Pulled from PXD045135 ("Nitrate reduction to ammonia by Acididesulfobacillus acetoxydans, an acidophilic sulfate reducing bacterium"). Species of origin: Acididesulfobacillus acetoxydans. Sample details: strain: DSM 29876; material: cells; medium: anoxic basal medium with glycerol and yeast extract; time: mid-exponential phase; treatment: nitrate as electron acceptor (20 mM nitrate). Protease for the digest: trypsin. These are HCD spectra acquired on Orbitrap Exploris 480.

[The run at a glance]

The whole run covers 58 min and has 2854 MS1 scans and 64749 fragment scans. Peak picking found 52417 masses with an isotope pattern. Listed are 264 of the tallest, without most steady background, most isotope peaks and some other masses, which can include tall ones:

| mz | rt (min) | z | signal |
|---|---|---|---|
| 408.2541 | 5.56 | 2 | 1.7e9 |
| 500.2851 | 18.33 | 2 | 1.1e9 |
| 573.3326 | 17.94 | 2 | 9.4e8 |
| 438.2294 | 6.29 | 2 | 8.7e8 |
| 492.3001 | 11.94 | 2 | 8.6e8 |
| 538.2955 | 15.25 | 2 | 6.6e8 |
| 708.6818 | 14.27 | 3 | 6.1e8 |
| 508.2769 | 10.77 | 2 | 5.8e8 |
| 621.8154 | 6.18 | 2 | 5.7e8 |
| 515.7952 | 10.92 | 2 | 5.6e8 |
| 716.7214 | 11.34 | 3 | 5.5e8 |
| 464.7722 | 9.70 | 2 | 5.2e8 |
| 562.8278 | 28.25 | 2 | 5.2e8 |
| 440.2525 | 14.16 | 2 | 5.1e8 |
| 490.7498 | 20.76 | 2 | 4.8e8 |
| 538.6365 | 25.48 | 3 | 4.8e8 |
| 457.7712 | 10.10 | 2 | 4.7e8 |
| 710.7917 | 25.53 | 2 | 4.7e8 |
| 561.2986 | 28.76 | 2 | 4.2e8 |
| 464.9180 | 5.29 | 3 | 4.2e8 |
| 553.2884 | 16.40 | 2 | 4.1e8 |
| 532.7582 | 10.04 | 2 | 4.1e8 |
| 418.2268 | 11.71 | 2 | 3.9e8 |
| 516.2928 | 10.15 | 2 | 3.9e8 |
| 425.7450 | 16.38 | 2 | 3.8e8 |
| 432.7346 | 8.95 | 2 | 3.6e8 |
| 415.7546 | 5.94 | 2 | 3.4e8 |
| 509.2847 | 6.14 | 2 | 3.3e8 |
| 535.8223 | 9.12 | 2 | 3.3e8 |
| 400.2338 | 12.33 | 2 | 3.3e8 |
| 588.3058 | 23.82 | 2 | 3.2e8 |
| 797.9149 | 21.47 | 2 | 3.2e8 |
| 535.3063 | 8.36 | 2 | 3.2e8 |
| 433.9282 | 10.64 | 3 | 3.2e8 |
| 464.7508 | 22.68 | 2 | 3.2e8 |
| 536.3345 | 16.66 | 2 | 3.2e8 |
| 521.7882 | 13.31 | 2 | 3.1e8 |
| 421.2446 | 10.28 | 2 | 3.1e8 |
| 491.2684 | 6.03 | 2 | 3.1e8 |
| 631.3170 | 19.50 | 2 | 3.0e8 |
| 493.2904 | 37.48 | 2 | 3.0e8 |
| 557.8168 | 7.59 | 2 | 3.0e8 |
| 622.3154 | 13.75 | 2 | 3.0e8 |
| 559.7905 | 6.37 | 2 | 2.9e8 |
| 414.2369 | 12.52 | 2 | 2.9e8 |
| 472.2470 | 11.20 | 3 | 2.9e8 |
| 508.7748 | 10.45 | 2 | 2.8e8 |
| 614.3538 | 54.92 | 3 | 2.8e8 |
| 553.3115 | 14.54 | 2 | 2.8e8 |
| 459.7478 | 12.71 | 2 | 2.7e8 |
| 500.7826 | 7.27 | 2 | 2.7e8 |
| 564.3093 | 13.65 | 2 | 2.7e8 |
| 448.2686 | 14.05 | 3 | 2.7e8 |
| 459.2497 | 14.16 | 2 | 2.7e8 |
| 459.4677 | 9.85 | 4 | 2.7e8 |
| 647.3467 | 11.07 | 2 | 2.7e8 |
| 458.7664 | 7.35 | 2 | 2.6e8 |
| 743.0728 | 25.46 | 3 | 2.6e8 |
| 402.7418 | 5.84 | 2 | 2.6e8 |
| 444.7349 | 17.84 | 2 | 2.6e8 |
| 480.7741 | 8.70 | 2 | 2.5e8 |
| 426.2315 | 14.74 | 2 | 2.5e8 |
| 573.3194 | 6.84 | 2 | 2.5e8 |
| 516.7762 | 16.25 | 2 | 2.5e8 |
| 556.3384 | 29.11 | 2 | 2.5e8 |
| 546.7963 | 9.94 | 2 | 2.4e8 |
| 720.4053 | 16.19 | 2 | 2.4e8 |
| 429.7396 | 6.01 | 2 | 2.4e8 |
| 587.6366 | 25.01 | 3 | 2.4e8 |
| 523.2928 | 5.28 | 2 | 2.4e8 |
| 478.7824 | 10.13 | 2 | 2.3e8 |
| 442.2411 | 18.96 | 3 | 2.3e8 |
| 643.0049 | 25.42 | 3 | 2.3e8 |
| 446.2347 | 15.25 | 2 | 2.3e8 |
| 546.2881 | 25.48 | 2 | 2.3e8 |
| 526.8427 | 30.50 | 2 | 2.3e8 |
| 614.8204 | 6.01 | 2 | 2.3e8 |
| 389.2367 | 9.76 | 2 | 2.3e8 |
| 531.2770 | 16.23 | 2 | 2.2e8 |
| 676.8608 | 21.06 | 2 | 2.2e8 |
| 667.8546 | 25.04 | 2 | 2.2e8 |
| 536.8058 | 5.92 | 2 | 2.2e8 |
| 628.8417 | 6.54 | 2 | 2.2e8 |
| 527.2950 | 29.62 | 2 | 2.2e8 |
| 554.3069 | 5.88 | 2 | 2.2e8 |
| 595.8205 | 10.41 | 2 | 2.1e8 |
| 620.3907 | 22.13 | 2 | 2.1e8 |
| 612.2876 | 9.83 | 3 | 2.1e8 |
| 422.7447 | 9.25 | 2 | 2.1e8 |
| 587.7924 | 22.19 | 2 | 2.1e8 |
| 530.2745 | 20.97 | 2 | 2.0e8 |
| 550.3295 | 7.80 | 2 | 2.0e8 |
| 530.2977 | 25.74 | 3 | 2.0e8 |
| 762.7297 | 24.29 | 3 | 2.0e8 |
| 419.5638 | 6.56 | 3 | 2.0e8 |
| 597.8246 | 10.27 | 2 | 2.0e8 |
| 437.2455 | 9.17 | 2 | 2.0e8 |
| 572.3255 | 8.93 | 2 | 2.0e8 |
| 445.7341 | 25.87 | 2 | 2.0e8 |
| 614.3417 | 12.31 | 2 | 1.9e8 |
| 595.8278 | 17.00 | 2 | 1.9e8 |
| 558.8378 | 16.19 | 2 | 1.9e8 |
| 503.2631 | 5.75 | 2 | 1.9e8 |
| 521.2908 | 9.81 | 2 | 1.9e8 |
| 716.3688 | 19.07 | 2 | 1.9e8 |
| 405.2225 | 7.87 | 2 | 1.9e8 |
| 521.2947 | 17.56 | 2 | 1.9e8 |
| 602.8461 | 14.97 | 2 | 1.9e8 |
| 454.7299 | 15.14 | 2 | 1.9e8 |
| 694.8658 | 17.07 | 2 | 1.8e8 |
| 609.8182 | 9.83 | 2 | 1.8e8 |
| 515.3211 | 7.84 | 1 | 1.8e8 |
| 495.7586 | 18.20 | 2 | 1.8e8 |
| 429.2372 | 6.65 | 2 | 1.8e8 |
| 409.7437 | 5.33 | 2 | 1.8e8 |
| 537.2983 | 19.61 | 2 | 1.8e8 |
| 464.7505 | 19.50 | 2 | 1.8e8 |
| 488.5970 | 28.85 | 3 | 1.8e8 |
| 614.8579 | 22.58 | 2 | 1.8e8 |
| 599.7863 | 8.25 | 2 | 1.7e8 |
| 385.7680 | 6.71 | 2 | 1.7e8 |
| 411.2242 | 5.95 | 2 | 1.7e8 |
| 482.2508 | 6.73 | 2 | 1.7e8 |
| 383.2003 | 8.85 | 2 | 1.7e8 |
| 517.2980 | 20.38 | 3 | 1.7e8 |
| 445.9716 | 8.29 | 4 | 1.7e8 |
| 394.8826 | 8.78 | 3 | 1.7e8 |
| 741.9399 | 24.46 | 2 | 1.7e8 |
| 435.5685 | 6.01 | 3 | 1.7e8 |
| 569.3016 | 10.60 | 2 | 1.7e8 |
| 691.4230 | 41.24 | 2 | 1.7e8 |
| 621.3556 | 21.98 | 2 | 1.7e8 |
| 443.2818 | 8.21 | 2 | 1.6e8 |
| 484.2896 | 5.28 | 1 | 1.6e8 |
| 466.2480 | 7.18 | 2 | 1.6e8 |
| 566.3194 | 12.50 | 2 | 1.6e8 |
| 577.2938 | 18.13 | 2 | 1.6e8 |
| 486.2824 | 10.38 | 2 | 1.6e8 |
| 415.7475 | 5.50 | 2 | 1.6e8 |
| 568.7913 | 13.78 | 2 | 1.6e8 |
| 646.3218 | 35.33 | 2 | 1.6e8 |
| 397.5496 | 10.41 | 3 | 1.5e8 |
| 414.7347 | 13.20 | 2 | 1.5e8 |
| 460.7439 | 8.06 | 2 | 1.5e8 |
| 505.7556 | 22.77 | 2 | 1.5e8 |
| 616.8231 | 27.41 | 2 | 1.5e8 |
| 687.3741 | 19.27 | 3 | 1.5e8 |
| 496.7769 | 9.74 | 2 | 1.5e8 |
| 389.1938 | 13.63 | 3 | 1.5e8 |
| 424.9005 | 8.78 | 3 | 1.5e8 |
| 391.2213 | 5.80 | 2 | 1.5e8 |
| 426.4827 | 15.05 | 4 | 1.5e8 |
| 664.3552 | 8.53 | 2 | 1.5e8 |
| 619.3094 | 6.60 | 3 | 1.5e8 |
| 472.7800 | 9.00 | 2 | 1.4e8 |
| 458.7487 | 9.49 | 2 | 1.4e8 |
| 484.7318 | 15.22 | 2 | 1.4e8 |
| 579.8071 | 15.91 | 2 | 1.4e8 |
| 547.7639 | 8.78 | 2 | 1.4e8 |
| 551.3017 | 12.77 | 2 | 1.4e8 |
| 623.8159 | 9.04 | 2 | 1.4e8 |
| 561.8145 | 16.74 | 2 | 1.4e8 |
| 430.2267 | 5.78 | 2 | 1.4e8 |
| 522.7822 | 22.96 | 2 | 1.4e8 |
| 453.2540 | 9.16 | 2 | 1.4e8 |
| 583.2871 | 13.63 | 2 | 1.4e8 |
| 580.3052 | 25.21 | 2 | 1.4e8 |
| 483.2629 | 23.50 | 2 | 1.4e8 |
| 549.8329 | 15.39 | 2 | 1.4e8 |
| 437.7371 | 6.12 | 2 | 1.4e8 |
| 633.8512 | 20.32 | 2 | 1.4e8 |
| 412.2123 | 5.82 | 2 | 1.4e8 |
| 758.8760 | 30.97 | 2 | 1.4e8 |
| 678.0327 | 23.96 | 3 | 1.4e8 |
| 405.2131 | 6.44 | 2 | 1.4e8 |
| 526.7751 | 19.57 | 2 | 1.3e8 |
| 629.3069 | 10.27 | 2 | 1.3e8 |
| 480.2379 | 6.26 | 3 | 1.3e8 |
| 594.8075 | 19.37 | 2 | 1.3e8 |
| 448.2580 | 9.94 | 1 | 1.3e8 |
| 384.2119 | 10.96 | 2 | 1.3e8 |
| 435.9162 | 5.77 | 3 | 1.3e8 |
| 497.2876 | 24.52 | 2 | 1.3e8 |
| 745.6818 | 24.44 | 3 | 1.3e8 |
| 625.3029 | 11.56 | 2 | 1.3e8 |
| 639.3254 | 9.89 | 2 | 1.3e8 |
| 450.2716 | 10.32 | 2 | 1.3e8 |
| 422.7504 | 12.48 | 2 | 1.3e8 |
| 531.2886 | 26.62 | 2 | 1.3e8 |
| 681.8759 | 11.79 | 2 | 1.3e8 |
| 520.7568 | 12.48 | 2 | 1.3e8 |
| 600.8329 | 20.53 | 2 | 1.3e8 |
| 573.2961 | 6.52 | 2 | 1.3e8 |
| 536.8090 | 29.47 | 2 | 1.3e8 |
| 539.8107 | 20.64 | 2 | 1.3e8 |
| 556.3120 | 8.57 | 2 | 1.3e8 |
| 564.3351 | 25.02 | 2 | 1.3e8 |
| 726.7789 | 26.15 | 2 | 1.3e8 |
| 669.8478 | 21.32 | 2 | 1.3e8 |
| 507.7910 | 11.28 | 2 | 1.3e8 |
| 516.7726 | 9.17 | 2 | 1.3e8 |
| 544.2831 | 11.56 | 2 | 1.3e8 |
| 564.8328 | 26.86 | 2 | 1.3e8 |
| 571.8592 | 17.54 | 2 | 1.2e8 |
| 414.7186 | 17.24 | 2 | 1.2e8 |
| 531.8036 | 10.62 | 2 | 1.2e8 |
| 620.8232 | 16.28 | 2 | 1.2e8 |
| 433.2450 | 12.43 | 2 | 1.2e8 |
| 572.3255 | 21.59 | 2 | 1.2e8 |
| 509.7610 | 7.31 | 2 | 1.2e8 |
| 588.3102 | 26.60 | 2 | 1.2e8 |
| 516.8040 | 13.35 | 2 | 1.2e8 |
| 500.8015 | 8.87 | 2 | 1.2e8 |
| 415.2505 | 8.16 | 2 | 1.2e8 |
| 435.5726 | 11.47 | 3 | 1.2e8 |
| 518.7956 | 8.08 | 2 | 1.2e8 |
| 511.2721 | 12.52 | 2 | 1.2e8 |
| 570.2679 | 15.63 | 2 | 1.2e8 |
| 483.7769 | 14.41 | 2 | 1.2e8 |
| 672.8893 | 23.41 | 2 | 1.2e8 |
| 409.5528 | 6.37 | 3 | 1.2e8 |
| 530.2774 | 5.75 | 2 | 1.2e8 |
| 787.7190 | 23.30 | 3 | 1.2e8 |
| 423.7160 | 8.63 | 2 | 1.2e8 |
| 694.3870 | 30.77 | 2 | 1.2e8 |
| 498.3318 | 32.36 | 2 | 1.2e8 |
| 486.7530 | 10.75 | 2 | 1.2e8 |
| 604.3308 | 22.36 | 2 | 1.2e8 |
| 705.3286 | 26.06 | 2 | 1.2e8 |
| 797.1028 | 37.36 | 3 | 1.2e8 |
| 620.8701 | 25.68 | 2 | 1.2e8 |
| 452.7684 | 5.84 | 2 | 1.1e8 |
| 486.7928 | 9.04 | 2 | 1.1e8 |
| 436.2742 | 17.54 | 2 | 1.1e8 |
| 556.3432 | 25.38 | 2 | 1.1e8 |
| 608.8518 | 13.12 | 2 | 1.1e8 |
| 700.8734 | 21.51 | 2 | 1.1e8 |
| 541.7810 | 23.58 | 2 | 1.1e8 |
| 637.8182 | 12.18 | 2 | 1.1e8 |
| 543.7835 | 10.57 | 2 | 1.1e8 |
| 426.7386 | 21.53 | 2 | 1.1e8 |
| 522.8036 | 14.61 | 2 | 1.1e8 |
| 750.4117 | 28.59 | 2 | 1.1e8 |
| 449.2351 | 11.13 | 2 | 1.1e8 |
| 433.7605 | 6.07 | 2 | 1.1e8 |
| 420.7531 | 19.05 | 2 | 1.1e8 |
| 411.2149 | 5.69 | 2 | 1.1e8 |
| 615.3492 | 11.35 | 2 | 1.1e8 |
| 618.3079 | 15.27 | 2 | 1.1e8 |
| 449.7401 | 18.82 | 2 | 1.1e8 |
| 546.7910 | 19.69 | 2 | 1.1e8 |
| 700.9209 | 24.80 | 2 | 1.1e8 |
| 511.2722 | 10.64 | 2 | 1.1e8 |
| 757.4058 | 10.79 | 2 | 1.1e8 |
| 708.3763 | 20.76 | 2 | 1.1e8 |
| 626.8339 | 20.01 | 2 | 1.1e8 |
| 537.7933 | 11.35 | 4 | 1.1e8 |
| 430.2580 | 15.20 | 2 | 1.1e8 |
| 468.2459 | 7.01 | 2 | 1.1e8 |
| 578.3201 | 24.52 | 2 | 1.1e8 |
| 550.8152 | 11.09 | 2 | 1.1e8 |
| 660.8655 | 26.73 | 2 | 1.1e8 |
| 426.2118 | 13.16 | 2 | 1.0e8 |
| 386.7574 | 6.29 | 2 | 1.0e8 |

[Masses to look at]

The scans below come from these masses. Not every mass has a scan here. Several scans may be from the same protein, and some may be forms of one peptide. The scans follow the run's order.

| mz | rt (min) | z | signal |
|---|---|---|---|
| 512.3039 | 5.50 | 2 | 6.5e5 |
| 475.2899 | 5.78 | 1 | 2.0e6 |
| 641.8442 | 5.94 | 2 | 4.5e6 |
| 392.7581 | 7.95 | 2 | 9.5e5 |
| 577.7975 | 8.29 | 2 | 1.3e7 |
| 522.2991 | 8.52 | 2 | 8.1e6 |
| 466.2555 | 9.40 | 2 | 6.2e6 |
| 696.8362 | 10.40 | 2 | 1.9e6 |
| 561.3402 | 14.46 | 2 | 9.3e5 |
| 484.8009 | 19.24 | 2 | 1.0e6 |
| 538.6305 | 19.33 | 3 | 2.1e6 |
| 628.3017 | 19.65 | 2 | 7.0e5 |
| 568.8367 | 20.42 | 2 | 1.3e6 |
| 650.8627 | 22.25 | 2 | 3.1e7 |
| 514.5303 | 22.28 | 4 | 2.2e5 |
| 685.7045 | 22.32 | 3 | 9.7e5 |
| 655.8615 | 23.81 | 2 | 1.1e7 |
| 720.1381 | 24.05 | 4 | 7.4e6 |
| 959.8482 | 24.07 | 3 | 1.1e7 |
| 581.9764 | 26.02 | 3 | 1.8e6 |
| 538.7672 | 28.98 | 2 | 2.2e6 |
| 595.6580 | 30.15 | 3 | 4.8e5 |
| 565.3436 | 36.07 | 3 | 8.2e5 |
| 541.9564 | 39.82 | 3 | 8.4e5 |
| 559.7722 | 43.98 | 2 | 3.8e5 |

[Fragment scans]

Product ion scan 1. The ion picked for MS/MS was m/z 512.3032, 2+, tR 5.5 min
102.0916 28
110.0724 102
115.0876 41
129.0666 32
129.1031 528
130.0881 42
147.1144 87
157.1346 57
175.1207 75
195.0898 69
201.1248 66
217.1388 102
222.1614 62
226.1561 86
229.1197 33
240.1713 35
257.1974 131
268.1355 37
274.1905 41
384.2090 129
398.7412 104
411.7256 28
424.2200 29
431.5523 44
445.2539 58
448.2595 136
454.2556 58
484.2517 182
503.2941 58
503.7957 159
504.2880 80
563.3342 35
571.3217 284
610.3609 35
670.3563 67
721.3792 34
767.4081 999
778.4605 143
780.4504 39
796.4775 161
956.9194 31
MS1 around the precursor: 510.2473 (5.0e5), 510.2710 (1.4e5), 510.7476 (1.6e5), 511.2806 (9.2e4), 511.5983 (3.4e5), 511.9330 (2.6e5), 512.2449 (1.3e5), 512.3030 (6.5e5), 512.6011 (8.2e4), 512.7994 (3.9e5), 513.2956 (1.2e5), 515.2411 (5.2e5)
Interpretation: KKPSVPPDR [very strong, 99%]
Ions assigned:
175.1207 → y_1
226.1561 → int. KP
240.1713 → b_2-NH3
257.1974 → b_2
384.2090 → y_7²⁺
448.2595 → y_8²⁺
484.2517 → y_4
503.2941 → p-H2O²⁺
503.7957 → p-NH3²⁺
670.3563 → y_6
767.4081 → y_7

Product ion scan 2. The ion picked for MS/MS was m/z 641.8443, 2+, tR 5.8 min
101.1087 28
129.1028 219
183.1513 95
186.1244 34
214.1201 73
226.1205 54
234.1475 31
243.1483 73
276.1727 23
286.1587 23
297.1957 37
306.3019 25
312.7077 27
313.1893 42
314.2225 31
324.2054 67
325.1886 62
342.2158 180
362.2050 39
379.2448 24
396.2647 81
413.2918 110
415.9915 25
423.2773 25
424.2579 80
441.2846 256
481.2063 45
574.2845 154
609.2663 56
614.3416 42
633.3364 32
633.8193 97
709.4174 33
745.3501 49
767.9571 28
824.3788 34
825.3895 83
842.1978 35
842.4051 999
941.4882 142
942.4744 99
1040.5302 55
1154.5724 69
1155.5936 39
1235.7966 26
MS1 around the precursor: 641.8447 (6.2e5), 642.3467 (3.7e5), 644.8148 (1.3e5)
Interpretation: KNVVPGNPDQSK [very strong, 99%]
Ions assigned:
101.1087 → a_1
129.1028 → y_1-H2O
186.1244 → int. NV-CO
214.1201 → int. NV
226.1205 → b_2-NH3
234.1475 → y_2
243.1483 → b_2
313.1893 → int. NVV
314.2225 → a_3
324.2054 → b_3-H2O
325.1886 → b_3-NH3
342.2158 → b_3
362.2050 → y_3
413.2918 → a_4
423.2773 → b_4-H2O
424.2579 → b_4-NH3
441.2846 → b_4
481.2063 → int. PGNPD
574.2845 → y_5
609.2663 → int. PGNPDQ
633.3364 → p-NH3²⁺
745.3501 → y_7
825.3895 → y_8-NH3
842.4051 → y_8
1040.5302 → y_10
1154.5724 → y_11

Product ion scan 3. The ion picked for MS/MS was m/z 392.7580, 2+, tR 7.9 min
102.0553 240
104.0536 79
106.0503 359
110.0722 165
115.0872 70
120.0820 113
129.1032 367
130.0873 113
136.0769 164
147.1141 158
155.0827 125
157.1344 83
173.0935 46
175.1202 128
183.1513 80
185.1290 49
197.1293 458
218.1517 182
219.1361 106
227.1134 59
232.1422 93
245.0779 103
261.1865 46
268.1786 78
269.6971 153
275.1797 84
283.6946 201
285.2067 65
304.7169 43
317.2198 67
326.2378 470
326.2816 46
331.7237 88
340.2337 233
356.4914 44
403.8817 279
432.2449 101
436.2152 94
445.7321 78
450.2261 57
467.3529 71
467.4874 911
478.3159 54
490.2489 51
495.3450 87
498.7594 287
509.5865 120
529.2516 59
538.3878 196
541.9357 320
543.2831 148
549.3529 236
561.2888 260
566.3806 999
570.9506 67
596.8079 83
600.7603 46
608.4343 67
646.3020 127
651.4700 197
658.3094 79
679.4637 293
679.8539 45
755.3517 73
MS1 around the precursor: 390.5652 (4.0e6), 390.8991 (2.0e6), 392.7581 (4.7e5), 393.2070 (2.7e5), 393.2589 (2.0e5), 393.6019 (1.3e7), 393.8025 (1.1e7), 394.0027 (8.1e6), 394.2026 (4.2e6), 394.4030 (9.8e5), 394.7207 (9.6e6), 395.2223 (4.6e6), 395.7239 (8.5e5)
Interpretation: KRPLALS [moderate, 80%]
Ions assigned:
106.0503 → y_1
219.1361 → y_2
268.1786 → b_2-NH3
275.1797 → b_5-NH3²⁺
283.6946 → b_5²⁺
285.2067 → b_2
331.7237 → b_6-NH3²⁺
340.2337 → b_6²⁺
478.3159 → b_4-NH3
495.3450 → b_4
538.3878 → a_5
549.3529 → b_5-NH3
566.3806 → b_5
651.4700 → a_6
679.4637 → b_6

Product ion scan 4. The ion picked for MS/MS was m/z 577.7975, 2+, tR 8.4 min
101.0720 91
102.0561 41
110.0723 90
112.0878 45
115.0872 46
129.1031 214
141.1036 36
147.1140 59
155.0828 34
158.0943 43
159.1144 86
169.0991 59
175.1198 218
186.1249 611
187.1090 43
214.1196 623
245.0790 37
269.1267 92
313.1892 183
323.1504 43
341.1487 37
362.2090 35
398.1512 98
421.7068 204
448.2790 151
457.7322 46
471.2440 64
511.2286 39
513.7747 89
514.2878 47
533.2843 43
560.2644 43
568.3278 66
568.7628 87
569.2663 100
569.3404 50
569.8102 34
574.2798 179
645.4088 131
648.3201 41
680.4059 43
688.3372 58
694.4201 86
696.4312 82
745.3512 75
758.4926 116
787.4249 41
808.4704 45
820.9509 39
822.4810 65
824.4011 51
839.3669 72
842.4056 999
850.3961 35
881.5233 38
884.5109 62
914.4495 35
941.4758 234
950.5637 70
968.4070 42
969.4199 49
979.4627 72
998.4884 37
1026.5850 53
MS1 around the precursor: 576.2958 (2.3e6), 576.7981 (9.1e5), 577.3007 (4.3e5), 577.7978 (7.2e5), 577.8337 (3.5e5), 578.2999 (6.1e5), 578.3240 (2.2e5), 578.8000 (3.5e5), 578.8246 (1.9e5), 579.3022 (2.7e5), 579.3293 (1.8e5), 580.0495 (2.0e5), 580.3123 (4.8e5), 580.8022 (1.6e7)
Relative to scan 2, this peptide measures about 128.09 Da lighter. Shared peaks include scan 2's y_3, y_5, y_7 and y_8. Shifted by that mass: scan 2's b_3 to 214.1196 (b_2 here), b_4 to 313.1892 (b_3 here).
Interpretation: NVVPGNPDQSK [very strong, 99%]
Ions assigned:
101.0720 → imm Q
129.1031 → y_1-H2O
147.1140 → y_1
155.0828 → int. PG
186.1249 → a_2
214.1196 → b_2
269.1267 → int. PGN
313.1892 → b_3
341.1487 → int. PDQ
362.2090 → y_3
421.7068 → y_8²⁺
471.2440 → y_9²⁺
574.2798 → y_5
688.3372 → y_6
745.3512 → y_7
824.4011 → y_8-H2O
842.4056 → y_8
941.4758 → y_9

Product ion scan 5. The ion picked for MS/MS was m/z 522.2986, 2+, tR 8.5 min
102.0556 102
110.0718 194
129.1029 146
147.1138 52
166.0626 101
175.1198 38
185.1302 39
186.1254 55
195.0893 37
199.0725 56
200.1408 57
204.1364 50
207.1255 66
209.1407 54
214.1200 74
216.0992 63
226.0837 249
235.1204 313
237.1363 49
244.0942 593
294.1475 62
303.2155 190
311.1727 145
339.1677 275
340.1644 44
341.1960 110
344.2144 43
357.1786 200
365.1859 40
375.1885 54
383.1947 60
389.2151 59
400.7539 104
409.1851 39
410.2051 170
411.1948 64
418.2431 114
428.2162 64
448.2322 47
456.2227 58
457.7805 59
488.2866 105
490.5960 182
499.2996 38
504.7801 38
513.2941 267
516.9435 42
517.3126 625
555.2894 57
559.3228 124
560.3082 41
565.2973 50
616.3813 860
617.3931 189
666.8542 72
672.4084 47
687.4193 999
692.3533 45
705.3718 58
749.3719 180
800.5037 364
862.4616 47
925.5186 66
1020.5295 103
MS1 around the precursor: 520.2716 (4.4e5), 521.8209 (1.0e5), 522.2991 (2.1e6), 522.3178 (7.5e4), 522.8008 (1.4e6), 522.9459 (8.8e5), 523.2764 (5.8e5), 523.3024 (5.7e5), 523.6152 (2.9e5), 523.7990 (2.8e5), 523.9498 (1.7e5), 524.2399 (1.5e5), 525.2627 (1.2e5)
Interpretation: ENLAVVDRK [very strong, 99%]
Ions assigned:
102.0556 → a_1
129.1029 → y_1-H2O
147.1138 → y_1
185.1302 → int. LA
216.0992 → a_2
226.0837 → b_2-H2O
244.0942 → b_2
303.2155 → y_2
339.1677 → b_3-H2O
344.2144 → y_6²⁺
357.1786 → b_3
400.7539 → y_7²⁺
410.2051 → b_4-H2O
418.2431 → y_3
428.2162 → b_4
457.7805 → y_8²⁺
499.2996 → y_4-H2O
513.2941 → p-H2O²⁺
517.3126 → y_4
616.3813 → y_5
687.4193 → y_6
800.5037 → y_7

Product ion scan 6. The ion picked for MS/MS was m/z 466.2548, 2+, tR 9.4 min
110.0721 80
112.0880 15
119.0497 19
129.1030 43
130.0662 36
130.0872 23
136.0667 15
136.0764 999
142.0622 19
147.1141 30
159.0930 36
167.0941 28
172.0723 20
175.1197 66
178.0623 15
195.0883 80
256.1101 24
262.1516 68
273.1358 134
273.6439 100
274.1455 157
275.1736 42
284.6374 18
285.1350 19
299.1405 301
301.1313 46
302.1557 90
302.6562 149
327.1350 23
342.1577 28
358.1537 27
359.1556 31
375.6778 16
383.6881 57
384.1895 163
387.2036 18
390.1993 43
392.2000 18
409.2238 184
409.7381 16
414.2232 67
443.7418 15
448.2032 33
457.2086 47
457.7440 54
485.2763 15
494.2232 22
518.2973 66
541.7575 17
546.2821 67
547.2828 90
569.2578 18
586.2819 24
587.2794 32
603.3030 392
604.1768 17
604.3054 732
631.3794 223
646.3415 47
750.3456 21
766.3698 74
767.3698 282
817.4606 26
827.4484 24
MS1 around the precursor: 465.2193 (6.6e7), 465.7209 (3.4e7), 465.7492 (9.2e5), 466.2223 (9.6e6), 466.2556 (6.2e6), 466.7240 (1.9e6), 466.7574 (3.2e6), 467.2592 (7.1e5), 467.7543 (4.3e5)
Interpretation: NWIKDGAK [very strong, 99%]
Ions assigned:
129.1030 → y_1-H2O
130.0872 → y_1-NH3
147.1141 → y_1
159.0930 → imm W
273.1358 → a_2
275.1736 → y_3
301.1313 → b_2
390.1993 → y_4
414.2232 → b_3
457.7440 → p-NH3²⁺
518.2973 → y_5
631.3794 → y_6
817.4606 → y_7
Likely interfering peptide: YYGHFSR/2 at m/z 465.22, with y_1 175.1197, y_2 262.1516, b_2 327.1350, y_3 409.2238, y_4 546.2821, y_5 603.3030, y_6 766.3698

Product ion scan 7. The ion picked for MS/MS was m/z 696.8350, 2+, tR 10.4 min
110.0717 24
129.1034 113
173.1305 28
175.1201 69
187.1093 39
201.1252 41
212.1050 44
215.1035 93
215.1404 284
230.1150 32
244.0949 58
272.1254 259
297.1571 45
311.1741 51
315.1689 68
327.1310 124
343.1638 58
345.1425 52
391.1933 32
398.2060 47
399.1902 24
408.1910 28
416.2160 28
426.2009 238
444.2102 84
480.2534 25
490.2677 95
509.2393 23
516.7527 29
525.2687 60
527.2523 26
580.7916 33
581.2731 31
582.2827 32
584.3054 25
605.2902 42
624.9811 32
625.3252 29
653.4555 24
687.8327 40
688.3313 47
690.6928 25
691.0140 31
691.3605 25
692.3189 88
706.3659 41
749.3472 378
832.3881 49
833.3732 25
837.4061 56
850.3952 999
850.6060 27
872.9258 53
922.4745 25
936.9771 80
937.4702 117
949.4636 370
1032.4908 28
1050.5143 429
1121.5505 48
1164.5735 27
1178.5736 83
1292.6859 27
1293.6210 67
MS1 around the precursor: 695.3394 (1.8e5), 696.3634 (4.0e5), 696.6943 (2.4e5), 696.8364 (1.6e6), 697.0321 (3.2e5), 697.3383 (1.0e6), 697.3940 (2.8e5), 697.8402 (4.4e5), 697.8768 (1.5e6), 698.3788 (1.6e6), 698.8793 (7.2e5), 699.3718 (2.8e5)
Interpretation: VDGATVTGSDVSER [very strong, 99%]
Ions assigned:
173.1305 → int. TV-CO
175.1201 → y_1
187.1093 → a_2
201.1252 → int. TV
212.1050 → int. GAT-H2O
215.1035 → b_2
230.1150 → int. GAT
244.0949 → int. DGA
272.1254 → b_3
315.1689 → a_4
343.1638 → b_4
345.1425 → int. DGAT
391.1933 → y_3
416.2160 → a_5
426.2009 → b_5-H2O
444.2102 → b_5
490.2677 → y_4
516.7527 → y_10-H2O²⁺
525.2687 → b_6-H2O
581.2731 → y_12-NH3²⁺
605.2902 → y_5
687.8327 → p-H2O²⁺
688.3313 → p-NH3²⁺
692.3189 → y_6
749.3472 → y_7
832.3881 → y_8-H2O
833.3732 → y_8-NH3
850.3952 → y_8
949.4636 → y_9
1050.5143 → y_10
1121.5505 → y_11
1178.5736 → y_12

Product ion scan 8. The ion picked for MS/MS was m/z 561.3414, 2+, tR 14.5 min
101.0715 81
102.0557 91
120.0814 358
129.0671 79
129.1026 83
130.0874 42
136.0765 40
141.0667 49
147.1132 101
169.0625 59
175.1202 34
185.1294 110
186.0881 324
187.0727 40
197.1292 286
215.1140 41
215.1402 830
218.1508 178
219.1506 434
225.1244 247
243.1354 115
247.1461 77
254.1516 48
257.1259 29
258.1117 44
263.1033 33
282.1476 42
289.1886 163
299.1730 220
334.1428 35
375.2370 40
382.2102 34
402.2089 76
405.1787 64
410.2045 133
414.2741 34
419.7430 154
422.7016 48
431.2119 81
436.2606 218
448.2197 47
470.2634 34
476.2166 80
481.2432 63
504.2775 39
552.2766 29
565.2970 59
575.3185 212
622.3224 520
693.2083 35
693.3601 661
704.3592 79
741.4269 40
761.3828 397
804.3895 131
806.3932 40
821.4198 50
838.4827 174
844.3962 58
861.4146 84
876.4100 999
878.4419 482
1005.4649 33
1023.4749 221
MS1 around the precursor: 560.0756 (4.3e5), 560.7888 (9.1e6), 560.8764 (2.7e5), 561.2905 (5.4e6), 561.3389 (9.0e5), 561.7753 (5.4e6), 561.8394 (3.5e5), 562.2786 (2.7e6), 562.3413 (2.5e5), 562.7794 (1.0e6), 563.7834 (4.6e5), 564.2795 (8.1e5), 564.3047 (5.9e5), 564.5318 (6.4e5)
Interpretation: LAVPAQQPIGK [strong, 90%]
Ions assigned:
101.0715 → imm Q
129.1026 → y_1-H2O
130.0874 → y_1-NH3
147.1132 → y_1
185.1294 → b_2
414.2741 → y_4
419.7430 → y_8²⁺
741.4269 → y_7
838.4827 → y_8
Likely interfering peptide: VFDGEAEVTR/2 at m/z 561.78, with y_1 175.1202, b_2 247.1461, y_3 375.2370, y_4 504.2775, y_5 575.3185, y_6 704.3592, y_7 761.3828, y_8 876.4100, y_9 1023.4749

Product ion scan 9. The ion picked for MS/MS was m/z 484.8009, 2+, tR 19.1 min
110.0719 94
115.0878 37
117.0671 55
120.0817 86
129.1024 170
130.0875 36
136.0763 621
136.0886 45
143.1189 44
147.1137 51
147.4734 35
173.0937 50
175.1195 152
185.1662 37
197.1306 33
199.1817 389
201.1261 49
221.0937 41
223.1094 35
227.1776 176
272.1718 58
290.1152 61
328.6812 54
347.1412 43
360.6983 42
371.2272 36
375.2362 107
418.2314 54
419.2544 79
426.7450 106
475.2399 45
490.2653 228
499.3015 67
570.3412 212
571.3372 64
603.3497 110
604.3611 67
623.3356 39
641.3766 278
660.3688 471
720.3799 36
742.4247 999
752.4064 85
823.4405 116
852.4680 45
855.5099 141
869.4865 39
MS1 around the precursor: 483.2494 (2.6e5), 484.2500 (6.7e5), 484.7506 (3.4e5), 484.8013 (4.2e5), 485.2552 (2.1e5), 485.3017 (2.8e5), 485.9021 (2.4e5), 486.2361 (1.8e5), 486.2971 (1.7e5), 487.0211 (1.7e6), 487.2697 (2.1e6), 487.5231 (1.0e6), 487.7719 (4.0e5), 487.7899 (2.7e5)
Interpretation: ILTAANLPR [very strong, 99%]
Ions assigned:
173.0937 → int. TA
175.1195 → y_1
199.1817 → a_2
227.1776 → b_2
272.1718 → y_2
419.2544 → y_8-H2O²⁺
499.3015 → y_4
570.3412 → y_5
641.3766 → y_6
742.4247 → y_7
855.5099 → y_8
Likely interfering peptide: GSYGIDISR/2 at m/z 484.25, with y_3 375.2362, y_4 490.2653, y_5 603.3497, y_6 660.3688, y_7 823.4405

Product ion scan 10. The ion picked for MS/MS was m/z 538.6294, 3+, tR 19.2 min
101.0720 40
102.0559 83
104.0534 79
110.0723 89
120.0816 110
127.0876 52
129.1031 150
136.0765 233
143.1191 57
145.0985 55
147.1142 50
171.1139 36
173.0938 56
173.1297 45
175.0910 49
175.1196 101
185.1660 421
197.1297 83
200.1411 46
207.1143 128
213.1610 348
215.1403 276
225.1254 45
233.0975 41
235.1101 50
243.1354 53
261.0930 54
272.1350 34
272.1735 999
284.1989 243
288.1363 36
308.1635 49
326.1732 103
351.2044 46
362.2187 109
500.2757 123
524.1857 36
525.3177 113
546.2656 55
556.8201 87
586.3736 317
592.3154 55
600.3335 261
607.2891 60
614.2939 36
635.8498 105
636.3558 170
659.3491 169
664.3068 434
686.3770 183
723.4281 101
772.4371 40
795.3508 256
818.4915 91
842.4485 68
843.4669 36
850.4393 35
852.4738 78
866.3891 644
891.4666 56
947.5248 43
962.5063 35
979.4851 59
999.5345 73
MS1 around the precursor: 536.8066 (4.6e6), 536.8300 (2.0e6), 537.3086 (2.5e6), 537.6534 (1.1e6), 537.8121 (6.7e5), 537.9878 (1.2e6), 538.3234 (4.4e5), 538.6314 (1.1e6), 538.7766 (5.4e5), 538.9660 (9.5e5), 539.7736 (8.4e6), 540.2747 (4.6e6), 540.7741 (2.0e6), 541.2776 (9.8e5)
Interpretation: ELTASLFEHPVSKR [very strong, 99%]
Ions assigned:
102.0559 → a_1
110.0723 → imm H
120.0816 → imm F
175.1196 → y_1
215.1403 → a_2
225.1254 → b_2-H2O
243.1354 → b_2
326.1732 → b_3-H2O
362.2187 → y_6²⁺
500.2757 → y_8²⁺
556.8201 → y_9²⁺
586.3736 → y_5
600.3335 → y_10²⁺
635.8498 → y_11²⁺
686.3770 → y_12²⁺
723.4281 → y_6
852.4738 → y_7
999.5345 → y_8

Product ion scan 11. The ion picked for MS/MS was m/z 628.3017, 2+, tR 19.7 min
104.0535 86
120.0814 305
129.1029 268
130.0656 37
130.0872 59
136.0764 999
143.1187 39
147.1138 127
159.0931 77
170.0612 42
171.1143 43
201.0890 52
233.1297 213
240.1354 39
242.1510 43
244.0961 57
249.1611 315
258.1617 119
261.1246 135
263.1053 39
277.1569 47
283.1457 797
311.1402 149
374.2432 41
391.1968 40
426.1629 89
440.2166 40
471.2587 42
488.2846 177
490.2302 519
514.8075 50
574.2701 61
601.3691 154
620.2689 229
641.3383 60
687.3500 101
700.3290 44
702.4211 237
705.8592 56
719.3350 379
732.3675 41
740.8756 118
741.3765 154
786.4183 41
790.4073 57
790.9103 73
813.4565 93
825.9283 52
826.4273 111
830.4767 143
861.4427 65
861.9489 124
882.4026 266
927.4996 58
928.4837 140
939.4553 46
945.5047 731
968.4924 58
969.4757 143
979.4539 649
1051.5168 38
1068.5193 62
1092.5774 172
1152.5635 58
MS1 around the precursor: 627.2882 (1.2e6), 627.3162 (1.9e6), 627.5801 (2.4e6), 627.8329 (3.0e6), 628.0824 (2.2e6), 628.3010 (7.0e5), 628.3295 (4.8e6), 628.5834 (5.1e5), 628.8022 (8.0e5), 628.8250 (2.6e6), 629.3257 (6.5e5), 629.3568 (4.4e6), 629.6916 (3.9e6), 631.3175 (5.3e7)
Interpretation: YIPYVNDESR [strong, 90%]
Ions assigned:
136.0764 → imm Y
249.1611 → a_2
277.1569 → b_2
391.1968 → y_3
490.2302 → y_8²⁺
620.2689 → y_5
719.3350 → y_6
882.4026 → y_7
979.4539 → y_8

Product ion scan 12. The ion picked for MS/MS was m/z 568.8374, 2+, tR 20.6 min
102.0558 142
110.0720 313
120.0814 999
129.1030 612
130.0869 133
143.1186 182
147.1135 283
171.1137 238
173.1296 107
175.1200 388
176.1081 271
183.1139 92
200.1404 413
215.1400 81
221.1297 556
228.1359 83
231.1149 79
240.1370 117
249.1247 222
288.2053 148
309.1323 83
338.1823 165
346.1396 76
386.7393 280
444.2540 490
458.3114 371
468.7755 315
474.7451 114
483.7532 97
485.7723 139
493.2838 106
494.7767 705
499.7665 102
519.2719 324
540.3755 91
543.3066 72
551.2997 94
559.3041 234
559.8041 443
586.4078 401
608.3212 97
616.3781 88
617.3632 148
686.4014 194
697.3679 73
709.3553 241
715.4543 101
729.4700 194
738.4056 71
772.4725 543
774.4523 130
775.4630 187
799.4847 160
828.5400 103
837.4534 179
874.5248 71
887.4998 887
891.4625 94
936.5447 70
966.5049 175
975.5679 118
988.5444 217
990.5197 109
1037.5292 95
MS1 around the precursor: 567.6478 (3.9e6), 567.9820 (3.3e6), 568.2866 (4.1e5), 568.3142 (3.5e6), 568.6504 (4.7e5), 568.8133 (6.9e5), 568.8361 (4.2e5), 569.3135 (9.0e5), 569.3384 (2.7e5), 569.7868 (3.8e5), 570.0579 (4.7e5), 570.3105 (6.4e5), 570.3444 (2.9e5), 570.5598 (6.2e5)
Interpretation: SLHIHFVGVK [moderate, 65%]
Ions assigned:
110.0720 → imm H
120.0814 → imm F
129.1030 → y_1-H2O
130.0869 → y_1-NH3
147.1135 → y_1
173.1296 → a_2
183.1139 → b_2-H2O
338.1823 → b_3
468.7755 → y_8²⁺
686.4014 → y_6
799.4847 → y_7
936.5447 → y_8

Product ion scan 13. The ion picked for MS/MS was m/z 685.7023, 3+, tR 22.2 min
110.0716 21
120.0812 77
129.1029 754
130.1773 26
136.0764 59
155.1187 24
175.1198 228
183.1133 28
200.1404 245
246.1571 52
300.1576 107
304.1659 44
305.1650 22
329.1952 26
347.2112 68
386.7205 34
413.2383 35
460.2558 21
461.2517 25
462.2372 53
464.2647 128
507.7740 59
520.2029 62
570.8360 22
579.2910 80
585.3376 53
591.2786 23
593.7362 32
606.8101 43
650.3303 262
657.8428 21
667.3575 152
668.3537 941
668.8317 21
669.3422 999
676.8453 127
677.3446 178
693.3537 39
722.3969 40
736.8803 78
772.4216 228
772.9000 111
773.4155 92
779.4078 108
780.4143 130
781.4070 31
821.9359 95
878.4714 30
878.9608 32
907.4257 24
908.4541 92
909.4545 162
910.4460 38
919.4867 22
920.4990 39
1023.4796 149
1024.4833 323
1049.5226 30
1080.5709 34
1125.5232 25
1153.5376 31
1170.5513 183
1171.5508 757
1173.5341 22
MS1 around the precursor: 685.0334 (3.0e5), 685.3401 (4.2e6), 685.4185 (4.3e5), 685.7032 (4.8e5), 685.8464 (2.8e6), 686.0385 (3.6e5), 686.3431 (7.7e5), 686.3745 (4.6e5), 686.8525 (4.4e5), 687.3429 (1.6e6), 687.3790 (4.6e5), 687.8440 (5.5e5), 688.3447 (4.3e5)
Interpretation: ADLLVASAAYTEKHPEIAR [strong, 90%]
Ions assigned:
110.0716 → imm H
136.0764 → imm Y
175.1198 → y_1
246.1571 → y_2
300.1576 → b_3
413.2383 → b_4
585.3376 → y_5
657.8428 → y_11²⁺
667.3575 → b_13²⁺
693.3537 → y_12²⁺
722.3969 → y_6
736.8803 → y_13²⁺
821.9359 → y_15²⁺
878.4714 → y_16²⁺
1080.5709 → y_9
Likely interfering peptide: AKFDETVDAAFR/2 at m/z 685.34, with b_2 200.1404, b_3 347.2112, b_4 462.2372, y_4 464.2647, y_5 579.2910, b_5 591.2786, y_7 779.4078, y_8 908.4541, y_9 1023.4796, y_10 1170.5513

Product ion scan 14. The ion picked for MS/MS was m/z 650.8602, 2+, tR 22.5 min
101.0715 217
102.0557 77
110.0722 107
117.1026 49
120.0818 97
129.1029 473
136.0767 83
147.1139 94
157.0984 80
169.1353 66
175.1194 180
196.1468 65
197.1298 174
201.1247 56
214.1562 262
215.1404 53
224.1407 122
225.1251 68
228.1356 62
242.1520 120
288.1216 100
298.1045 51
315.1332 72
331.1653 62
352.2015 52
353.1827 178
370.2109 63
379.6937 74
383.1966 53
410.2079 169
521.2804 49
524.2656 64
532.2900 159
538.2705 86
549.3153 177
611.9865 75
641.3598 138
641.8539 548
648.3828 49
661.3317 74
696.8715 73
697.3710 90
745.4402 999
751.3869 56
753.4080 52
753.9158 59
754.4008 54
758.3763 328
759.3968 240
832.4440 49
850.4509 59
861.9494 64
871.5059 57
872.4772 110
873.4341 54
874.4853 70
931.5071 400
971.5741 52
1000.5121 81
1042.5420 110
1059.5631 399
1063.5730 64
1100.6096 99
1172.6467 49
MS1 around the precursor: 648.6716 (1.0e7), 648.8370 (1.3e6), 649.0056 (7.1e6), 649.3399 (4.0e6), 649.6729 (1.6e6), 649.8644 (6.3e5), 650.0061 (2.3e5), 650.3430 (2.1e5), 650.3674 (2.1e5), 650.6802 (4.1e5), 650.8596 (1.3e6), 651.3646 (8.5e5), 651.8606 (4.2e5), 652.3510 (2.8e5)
Interpretation: QLQGEPVGAFVR [very strong, 99%]
Ions assigned:
101.0715 → a_1
102.0557 → imm E
120.0818 → imm F
129.1029 → int. VG-CO
157.0984 → int. VG
169.1353 → int. PV-CO
175.1194 → y_1
197.1298 → int. PV
214.1562 → a_2
224.1407 → b_2-H2O
225.1251 → b_2-NH3
228.1356 → int. VGA
242.1520 → b_2
315.1332 → int. QGE
352.2015 → b_3-H2O
353.1827 → b_3-NH3
370.2109 → b_3
383.1966 → int. GEPV
410.2079 → b_4-NH3
521.2804 → y_10-H2O²⁺
532.2900 → y_5-NH3
538.2705 → b_5-H2O
549.3153 → y_5
641.8539 → p-H2O²⁺
648.3828 → y_6
745.4402 → y_7
874.4853 → y_8
931.5071 → y_9
1042.5420 → y_10-NH3
1059.5631 → y_10
1172.6467 → y_11

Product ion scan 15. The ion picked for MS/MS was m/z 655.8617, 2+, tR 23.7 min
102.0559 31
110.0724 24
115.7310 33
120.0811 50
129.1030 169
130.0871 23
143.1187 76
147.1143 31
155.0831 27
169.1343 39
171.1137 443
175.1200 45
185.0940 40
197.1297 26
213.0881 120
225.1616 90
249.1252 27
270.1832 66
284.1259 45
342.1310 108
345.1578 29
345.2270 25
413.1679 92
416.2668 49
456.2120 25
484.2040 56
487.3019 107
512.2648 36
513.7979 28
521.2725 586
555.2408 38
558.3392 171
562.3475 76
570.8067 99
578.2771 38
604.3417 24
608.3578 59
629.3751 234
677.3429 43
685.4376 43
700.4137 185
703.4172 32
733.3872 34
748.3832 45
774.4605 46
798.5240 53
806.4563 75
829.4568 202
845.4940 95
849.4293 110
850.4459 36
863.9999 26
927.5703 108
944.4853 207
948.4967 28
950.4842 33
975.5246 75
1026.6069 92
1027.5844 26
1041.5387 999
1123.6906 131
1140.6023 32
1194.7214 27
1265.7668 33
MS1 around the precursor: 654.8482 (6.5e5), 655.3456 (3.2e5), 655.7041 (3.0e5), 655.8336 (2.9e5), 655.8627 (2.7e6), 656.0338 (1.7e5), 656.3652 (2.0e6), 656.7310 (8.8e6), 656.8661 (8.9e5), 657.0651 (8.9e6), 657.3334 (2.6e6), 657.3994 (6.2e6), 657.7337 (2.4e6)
Interpretation: VAVPDEAAAAALGR [very strong, 99%]
Ions assigned:
102.0559 → imm E
143.1187 → a_2
169.1343 → int. VP-CO
171.1137 → b_2
175.1200 → y_1
185.0940 → int. PD-CO
197.1297 → int. VP
213.0881 → int. PD
270.1832 → b_3
342.1310 → int. PDE
345.2270 → y_3
413.1679 → int. PDEA
416.2668 → y_4
484.2040 → int. PDEAA
487.3019 → y_5
512.2648 → y_11-H2O²⁺
521.2725 → y_11²⁺
555.2408 → int. PDEAAA
558.3392 → y_6
570.8067 → y_12²⁺
629.3751 → y_7
700.4137 → y_8
829.4568 → y_9
944.4853 → y_10
1041.5387 → y_11
1140.6023 → y_12
Likely interfering peptide: KIGTFGVAAPVEIARPITK/3 at m/z 656.73, with y_1 147.1143, y_6 685.4376, b_7 703.4172, b_8 774.4605, y_7 798.5240, b_9 845.4940, y_8 927.5703, y_10 1123.6906, y_11 1194.7214, y_12 1265.7668

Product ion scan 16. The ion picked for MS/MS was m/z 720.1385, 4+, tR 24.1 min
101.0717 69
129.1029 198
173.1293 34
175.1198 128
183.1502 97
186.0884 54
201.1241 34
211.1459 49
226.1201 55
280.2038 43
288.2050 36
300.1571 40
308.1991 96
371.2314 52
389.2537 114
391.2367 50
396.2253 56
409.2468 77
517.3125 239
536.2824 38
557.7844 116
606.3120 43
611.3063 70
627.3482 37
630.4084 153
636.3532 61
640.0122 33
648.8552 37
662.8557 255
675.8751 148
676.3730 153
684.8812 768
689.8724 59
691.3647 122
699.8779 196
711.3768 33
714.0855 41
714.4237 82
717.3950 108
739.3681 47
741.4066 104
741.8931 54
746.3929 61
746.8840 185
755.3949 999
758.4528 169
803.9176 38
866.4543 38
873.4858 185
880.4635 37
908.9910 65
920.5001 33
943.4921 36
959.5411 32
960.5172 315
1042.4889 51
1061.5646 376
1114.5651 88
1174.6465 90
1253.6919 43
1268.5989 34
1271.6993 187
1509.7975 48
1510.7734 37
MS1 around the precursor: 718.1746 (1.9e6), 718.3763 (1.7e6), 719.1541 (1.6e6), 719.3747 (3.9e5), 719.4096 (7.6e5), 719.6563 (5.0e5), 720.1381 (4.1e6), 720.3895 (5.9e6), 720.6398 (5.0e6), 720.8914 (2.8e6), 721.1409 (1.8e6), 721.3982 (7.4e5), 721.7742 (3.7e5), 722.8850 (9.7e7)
Interpretation: KLEGSDKPQMPIGQPPLTSDQIQTIR [very strong, 99%]
Ions assigned:
101.0717 → imm Q
175.1198 → y_1
183.1502 → int. PI-CO
186.0884 → int. GQ
211.1459 → int. PI
226.1201 → int. PQ
288.2050 → y_2
300.1571 → int. LEG
308.1991 → int. PPL
371.2314 → b_3
389.2537 → y_3
396.2253 → int. PIGQ
409.2468 → int. PPLT
517.3125 → y_4
536.2824 → b_15³⁺
557.7844 → b_10²⁺
606.3120 → b_11²⁺
611.3063 → int. PPLTSD
627.3482 → y_11-H2O²⁺
636.3532 → y_11²⁺
640.0122 → b_18³⁺
662.8557 → b_12²⁺
675.8751 → y_12-H2O²⁺
676.3730 → y_12-NH3²⁺
684.8812 → y_12²⁺
691.3647 → b_13²⁺
746.3929 → b_14-H2O²⁺
746.8840 → b_14-NH3²⁺
755.3949 → b_14²⁺
758.4528 → y_6
803.9176 → b_15²⁺
873.4858 → y_7
908.9910 → b_17²⁺
943.4921 → y_8-NH3
960.5172 → y_8
1061.5646 → y_9
1114.5651 → b_10
1174.6465 → y_10
1253.6919 → y_11-H2O
1271.6993 → y_11

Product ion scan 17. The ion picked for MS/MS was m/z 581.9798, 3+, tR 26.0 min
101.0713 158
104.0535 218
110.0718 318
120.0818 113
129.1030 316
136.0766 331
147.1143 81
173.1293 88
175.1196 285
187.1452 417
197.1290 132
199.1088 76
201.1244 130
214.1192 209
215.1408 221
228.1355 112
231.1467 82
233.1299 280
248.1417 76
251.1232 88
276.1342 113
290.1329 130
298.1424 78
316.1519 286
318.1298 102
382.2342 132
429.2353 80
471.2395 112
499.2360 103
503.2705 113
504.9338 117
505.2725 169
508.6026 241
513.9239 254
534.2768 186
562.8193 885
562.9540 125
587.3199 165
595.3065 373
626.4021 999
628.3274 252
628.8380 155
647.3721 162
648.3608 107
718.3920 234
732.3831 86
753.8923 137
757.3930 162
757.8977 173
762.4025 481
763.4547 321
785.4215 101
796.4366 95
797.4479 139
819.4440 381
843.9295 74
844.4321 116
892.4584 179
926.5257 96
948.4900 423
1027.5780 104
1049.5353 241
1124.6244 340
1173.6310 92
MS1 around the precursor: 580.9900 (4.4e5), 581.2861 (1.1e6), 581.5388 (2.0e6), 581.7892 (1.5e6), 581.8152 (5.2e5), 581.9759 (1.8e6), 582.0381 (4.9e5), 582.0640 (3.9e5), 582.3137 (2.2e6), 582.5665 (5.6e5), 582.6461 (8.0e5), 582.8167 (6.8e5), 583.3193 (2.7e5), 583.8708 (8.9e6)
Interpretation: GGVQFMPTYHPAAVLR [strong, 90%]
Ions assigned:
101.0713 → imm Q
104.0535 → imm M
110.0718 → imm H
120.0818 → imm F
136.0766 → imm Y
175.1196 → y_1
214.1192 → b_3
382.2342 → y_7²⁺
471.2395 → b_5-H2O
562.8193 → y_10²⁺
626.4021 → y_6
628.3274 → y_11²⁺
757.3930 → y_13-NH3²⁺
757.8977 → y_13-NH3²⁺ iso1
763.4547 → y_7
926.5257 → y_8
1027.5780 → y_9
1124.6244 → y_10
Likely interfering peptide: ITETAIDMLR/2 at m/z 581.82, with b_2 215.1408, y_6 718.3920, y_7 819.4440, y_8 948.4900, y_9 1049.5353

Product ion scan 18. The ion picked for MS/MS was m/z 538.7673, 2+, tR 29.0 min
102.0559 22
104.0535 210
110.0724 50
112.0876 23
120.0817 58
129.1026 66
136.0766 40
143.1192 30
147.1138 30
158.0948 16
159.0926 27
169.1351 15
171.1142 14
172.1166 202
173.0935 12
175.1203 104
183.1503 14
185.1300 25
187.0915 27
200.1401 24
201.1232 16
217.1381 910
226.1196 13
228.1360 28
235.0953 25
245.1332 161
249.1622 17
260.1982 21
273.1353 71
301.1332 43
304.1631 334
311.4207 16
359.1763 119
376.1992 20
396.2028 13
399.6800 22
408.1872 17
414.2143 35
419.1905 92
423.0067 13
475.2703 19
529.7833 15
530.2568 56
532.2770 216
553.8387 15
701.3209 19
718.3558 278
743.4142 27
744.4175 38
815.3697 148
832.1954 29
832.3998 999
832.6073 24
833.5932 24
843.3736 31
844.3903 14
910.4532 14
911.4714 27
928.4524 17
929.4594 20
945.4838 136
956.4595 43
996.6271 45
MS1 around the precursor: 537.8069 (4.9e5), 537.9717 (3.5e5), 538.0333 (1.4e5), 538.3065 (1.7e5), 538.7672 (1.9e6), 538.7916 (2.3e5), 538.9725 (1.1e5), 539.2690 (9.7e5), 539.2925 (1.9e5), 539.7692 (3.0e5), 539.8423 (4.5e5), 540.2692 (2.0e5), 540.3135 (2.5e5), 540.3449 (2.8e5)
Interpretation: MINWLDER [very strong, 99%]
Ions assigned:
102.0559 → imm E
104.0535 → imm M
112.0876 → imm R-NH3
158.0948 → y_1-NH3
159.0926 → imm W
175.1203 → y_1
200.1401 → int. IN-CO
217.1381 → a_2
228.1360 → int. IN
245.1332 → b_2
273.1353 → int. NW-CO
301.1332 → int. NW
304.1631 → y_2
359.1763 → b_3
408.1872 → y_6-NH3²⁺
414.2143 → int. INW
419.1905 → y_3
530.2568 → p-NH3²⁺
532.2770 → y_4
718.3558 → y_5
815.3697 → y_6-NH3
832.3998 → y_6
928.4524 → y_7-NH3
929.4594 → y_7-NH3 iso1
945.4838 → y_7

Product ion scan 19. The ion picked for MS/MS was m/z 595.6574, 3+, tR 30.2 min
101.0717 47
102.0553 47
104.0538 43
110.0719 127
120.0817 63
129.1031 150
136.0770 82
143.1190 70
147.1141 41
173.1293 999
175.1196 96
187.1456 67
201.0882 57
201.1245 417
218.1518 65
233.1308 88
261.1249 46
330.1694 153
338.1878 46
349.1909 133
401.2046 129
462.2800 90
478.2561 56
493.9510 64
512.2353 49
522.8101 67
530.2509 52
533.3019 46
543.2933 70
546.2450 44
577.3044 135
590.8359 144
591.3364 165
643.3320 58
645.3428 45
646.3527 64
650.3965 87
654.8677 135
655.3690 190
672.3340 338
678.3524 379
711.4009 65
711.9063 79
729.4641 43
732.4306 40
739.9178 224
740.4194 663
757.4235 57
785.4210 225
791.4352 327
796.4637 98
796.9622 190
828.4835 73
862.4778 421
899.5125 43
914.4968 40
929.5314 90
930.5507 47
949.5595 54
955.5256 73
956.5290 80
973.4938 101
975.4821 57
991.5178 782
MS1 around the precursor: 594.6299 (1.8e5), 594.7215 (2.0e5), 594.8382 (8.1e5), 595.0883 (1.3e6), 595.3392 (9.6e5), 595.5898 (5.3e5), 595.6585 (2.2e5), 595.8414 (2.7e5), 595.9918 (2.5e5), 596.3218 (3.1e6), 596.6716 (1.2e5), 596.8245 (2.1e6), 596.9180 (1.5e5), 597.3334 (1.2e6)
Interpretation: RSPLPVIADVHFDYR [weak, 60%]
Ions assigned:
110.0719 → imm H
120.0817 → imm F
136.0770 → imm Y
175.1196 → y_1
338.1878 → y_2
650.3965 → b_6
949.5595 → b_9

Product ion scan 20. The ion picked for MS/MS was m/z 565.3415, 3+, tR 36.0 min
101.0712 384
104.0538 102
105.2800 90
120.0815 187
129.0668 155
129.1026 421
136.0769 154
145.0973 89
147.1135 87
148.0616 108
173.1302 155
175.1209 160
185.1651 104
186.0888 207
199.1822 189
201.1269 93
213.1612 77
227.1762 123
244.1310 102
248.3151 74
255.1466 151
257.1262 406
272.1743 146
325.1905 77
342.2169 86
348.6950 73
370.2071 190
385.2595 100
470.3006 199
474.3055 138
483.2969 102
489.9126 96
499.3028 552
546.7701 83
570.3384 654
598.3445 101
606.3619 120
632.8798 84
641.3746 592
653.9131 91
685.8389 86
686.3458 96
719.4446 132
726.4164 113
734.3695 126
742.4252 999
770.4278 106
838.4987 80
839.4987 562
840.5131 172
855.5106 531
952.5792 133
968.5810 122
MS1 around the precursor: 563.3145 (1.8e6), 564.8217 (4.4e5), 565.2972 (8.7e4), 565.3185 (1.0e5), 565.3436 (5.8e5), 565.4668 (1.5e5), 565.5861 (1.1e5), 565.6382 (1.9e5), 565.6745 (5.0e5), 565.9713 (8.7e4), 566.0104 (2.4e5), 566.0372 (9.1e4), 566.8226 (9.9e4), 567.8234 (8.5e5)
Compared with scan 9, this peptide measures about 725.42 Da heavier. Shared peaks include scan 9's y_1, y_2, y_4, y_5, y_6, y_7 and y_8. Moved by the same mass: scan 9's b_2 to 952.5792 (b_9 here).
Interpretation: AGQLLDKILTAANLPR [very strong, 99%]
Ions assigned:
101.0712 → a_2
129.0668 → b_2
175.1209 → y_1
186.0888 → int. GQ
199.1822 → int. LL-CO
227.1762 → int. LL
244.1310 → int. DK
255.1466 → y_2-NH3
257.1262 → b_3
272.1743 → y_2
325.1905 → int. NLP
342.2169 → a_4
370.2071 → b_4
385.2595 → y_3
470.3006 → int. LLDK
483.2969 → b_5
499.3028 → y_4
570.3384 → y_5
606.3619 → y_11²⁺
641.3746 → y_6
719.4446 → y_13²⁺
726.4164 → b_7
742.4252 → y_7
839.4987 → b_8
855.5106 → y_8
952.5792 → b_9
968.5810 → y_9

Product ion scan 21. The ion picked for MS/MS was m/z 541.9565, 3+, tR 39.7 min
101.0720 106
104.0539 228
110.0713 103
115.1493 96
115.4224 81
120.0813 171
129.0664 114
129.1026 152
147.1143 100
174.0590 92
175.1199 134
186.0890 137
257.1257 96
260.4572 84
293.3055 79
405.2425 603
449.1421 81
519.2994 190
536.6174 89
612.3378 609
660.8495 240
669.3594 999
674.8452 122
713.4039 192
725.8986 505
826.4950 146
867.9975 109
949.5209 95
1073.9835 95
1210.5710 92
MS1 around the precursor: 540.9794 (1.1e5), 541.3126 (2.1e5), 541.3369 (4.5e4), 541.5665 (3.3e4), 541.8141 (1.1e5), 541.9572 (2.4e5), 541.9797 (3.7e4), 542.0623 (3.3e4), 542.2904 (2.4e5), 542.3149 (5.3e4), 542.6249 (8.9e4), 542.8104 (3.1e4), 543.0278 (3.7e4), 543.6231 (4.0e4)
Interpretation: [+42.0106]-MINWLDERLHVR [very strong, 99%]
Ions assigned:
104.0539 → imm M
110.0713 → imm H
174.0590 → b_1
175.1199 → y_1
405.2425 → y_6²⁺
519.2994 → y_8²⁺
612.3378 → y_9²⁺
660.8495 → y_10-NH3²⁺
669.3594 → y_10²⁺
725.8986 → y_11²⁺

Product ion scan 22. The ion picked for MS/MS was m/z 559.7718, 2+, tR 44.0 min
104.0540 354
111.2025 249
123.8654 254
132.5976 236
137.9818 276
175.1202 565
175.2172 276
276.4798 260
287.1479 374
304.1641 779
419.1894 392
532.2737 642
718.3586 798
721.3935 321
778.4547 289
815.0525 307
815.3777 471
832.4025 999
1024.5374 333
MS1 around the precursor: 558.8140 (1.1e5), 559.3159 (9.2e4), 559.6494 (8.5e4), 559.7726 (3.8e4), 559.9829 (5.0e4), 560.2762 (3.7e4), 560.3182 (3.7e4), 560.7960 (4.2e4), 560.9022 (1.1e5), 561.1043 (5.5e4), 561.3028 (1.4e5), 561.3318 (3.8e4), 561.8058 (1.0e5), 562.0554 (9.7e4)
Against scan 18, this peptide measures about 42.01 Da heavier. Recurring here: scan 18's y_1, y_2, y_3, y_4, y_5 and y_6. Moved by the same mass: that scan's b_2 to 287.1479.
Interpretation: [+42.0106]-MINWLDER [very strong, 99%]
Ions assigned:
104.0540 → imm M
175.1202 → y_1
287.1479 → b_2
304.1641 → y_2
419.1894 → y_3
532.2737 → y_4
718.3586 → y_5
815.3777 → b_6
832.4025 → y_6

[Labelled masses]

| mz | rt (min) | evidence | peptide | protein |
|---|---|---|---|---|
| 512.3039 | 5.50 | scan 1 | KKPSVPPDR | 2-oxoglutarate synthase subunit KorA (A0A8S0W394) |
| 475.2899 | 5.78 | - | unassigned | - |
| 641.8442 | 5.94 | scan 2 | KNVVPGNPDQSK | Cytochrome b6 (A0A8S0X3G3) |
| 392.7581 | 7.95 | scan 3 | KRPLALS (uncertain) | Cytochrome b6 (A0A8S0X3G3), if the peptide is right |
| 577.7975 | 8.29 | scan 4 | NVVPGNPDQSK | Cytochrome b6 (A0A8S0X3G3) |
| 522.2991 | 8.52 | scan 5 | ENLAVVDRK | 2-oxoglutarate synthase subunit KorA (A0A8S0W394) |
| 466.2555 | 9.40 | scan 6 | NWIKDGAK | Cytochrome b6 (A0A8S0X3G3) |
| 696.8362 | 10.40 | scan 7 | VDGATVTGSDVSER | murC |
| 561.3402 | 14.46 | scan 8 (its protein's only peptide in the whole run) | LAVPAQQPIGK | ABC transporter (A0A8S0XC20) (rests on one peptide) |
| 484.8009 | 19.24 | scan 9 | ILTAANLPR | Type-4 uracil-DNA glycosylase (A0A8S0WH84) |
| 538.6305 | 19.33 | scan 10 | ELTASLFEHPVSKR | Cytochrome b6 (A0A8S0X3G3) |
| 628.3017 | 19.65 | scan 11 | YIPYVNDESR | 2-oxoglutarate synthase subunit KorA (A0A8S0W394) |
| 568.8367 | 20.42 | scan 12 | SLHIHFVGVK (uncertain) | murC, if the peptide is right |
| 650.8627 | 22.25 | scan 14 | QLQGEPVGAFVR | Cytochrome b6 (A0A8S0X3G3) |
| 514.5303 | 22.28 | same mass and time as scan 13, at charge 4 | ADLLVASAAYTEKHPEIAR | murC |
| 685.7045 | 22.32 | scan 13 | ADLLVASAAYTEKHPEIAR | murC |
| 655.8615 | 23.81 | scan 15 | VAVPDEAAAAALGR | ispG |
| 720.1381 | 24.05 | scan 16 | KLEGSDKPQMPIGQPPLTSDQIQTIR | Cytochrome b6 (A0A8S0X3G3) |
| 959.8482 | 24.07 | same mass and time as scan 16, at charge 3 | KLEGSDKPQMPIGQPPLTSDQIQTIR | Cytochrome b6 (A0A8S0X3G3) |
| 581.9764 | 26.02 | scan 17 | GGVQFMPTYHPAAVLR | Type-4 uracil-DNA glycosylase (A0A8S0WH84) |
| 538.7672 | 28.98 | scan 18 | MINWLDER | Cytochrome b6 (A0A8S0X3G3) |
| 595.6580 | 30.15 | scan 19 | RSPLPVIADVHFDYR (uncertain) | ispG, if the peptide is right |
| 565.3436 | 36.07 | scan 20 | AGQLLDKILTAANLPR | Type-4 uracil-DNA glycosylase (A0A8S0WH84) |
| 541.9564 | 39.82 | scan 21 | [+42.0106]-MINWLDERLHVR | Cytochrome b6 (A0A8S0X3G3) |
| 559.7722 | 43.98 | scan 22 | [+42.0106]-MINWLDER | Cytochrome b6 (A0A8S0X3G3) |

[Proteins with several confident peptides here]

- Scans 1, 5 and 11: 3 peptides of 2-oxoglutarate synthase subunit KorA (DEACI_2105, A0A8S0W394). These scans cover residues 184-210 of its 372 residues.
- Scans 2, 4, 6, 10, 14, 16, 18, 21 and 22: 8 peptides of Cytochrome b6 (DEACI_0719, A0A8S0X3G3). These scans cover residues 1-26, 68-79, 400-411 and 415-448 of its 450 residues. Scan 3 may belong here too.
- Scans 7 and 13: 2 peptides of UDP-N-acetylmuramate--L-alanine ligase (murC, A0A8S0W226). These scans cover residues 37-50 and 75-93 of its 461 residues. Scan 12 may belong here too.
- Scans 9, 17 and 20: 3 peptides of Type-4 uracil-DNA glycosylase (DEACI_0387, A0A8S0WH84). These scans cover residues 70-85 and 157-172 of its 201 residues.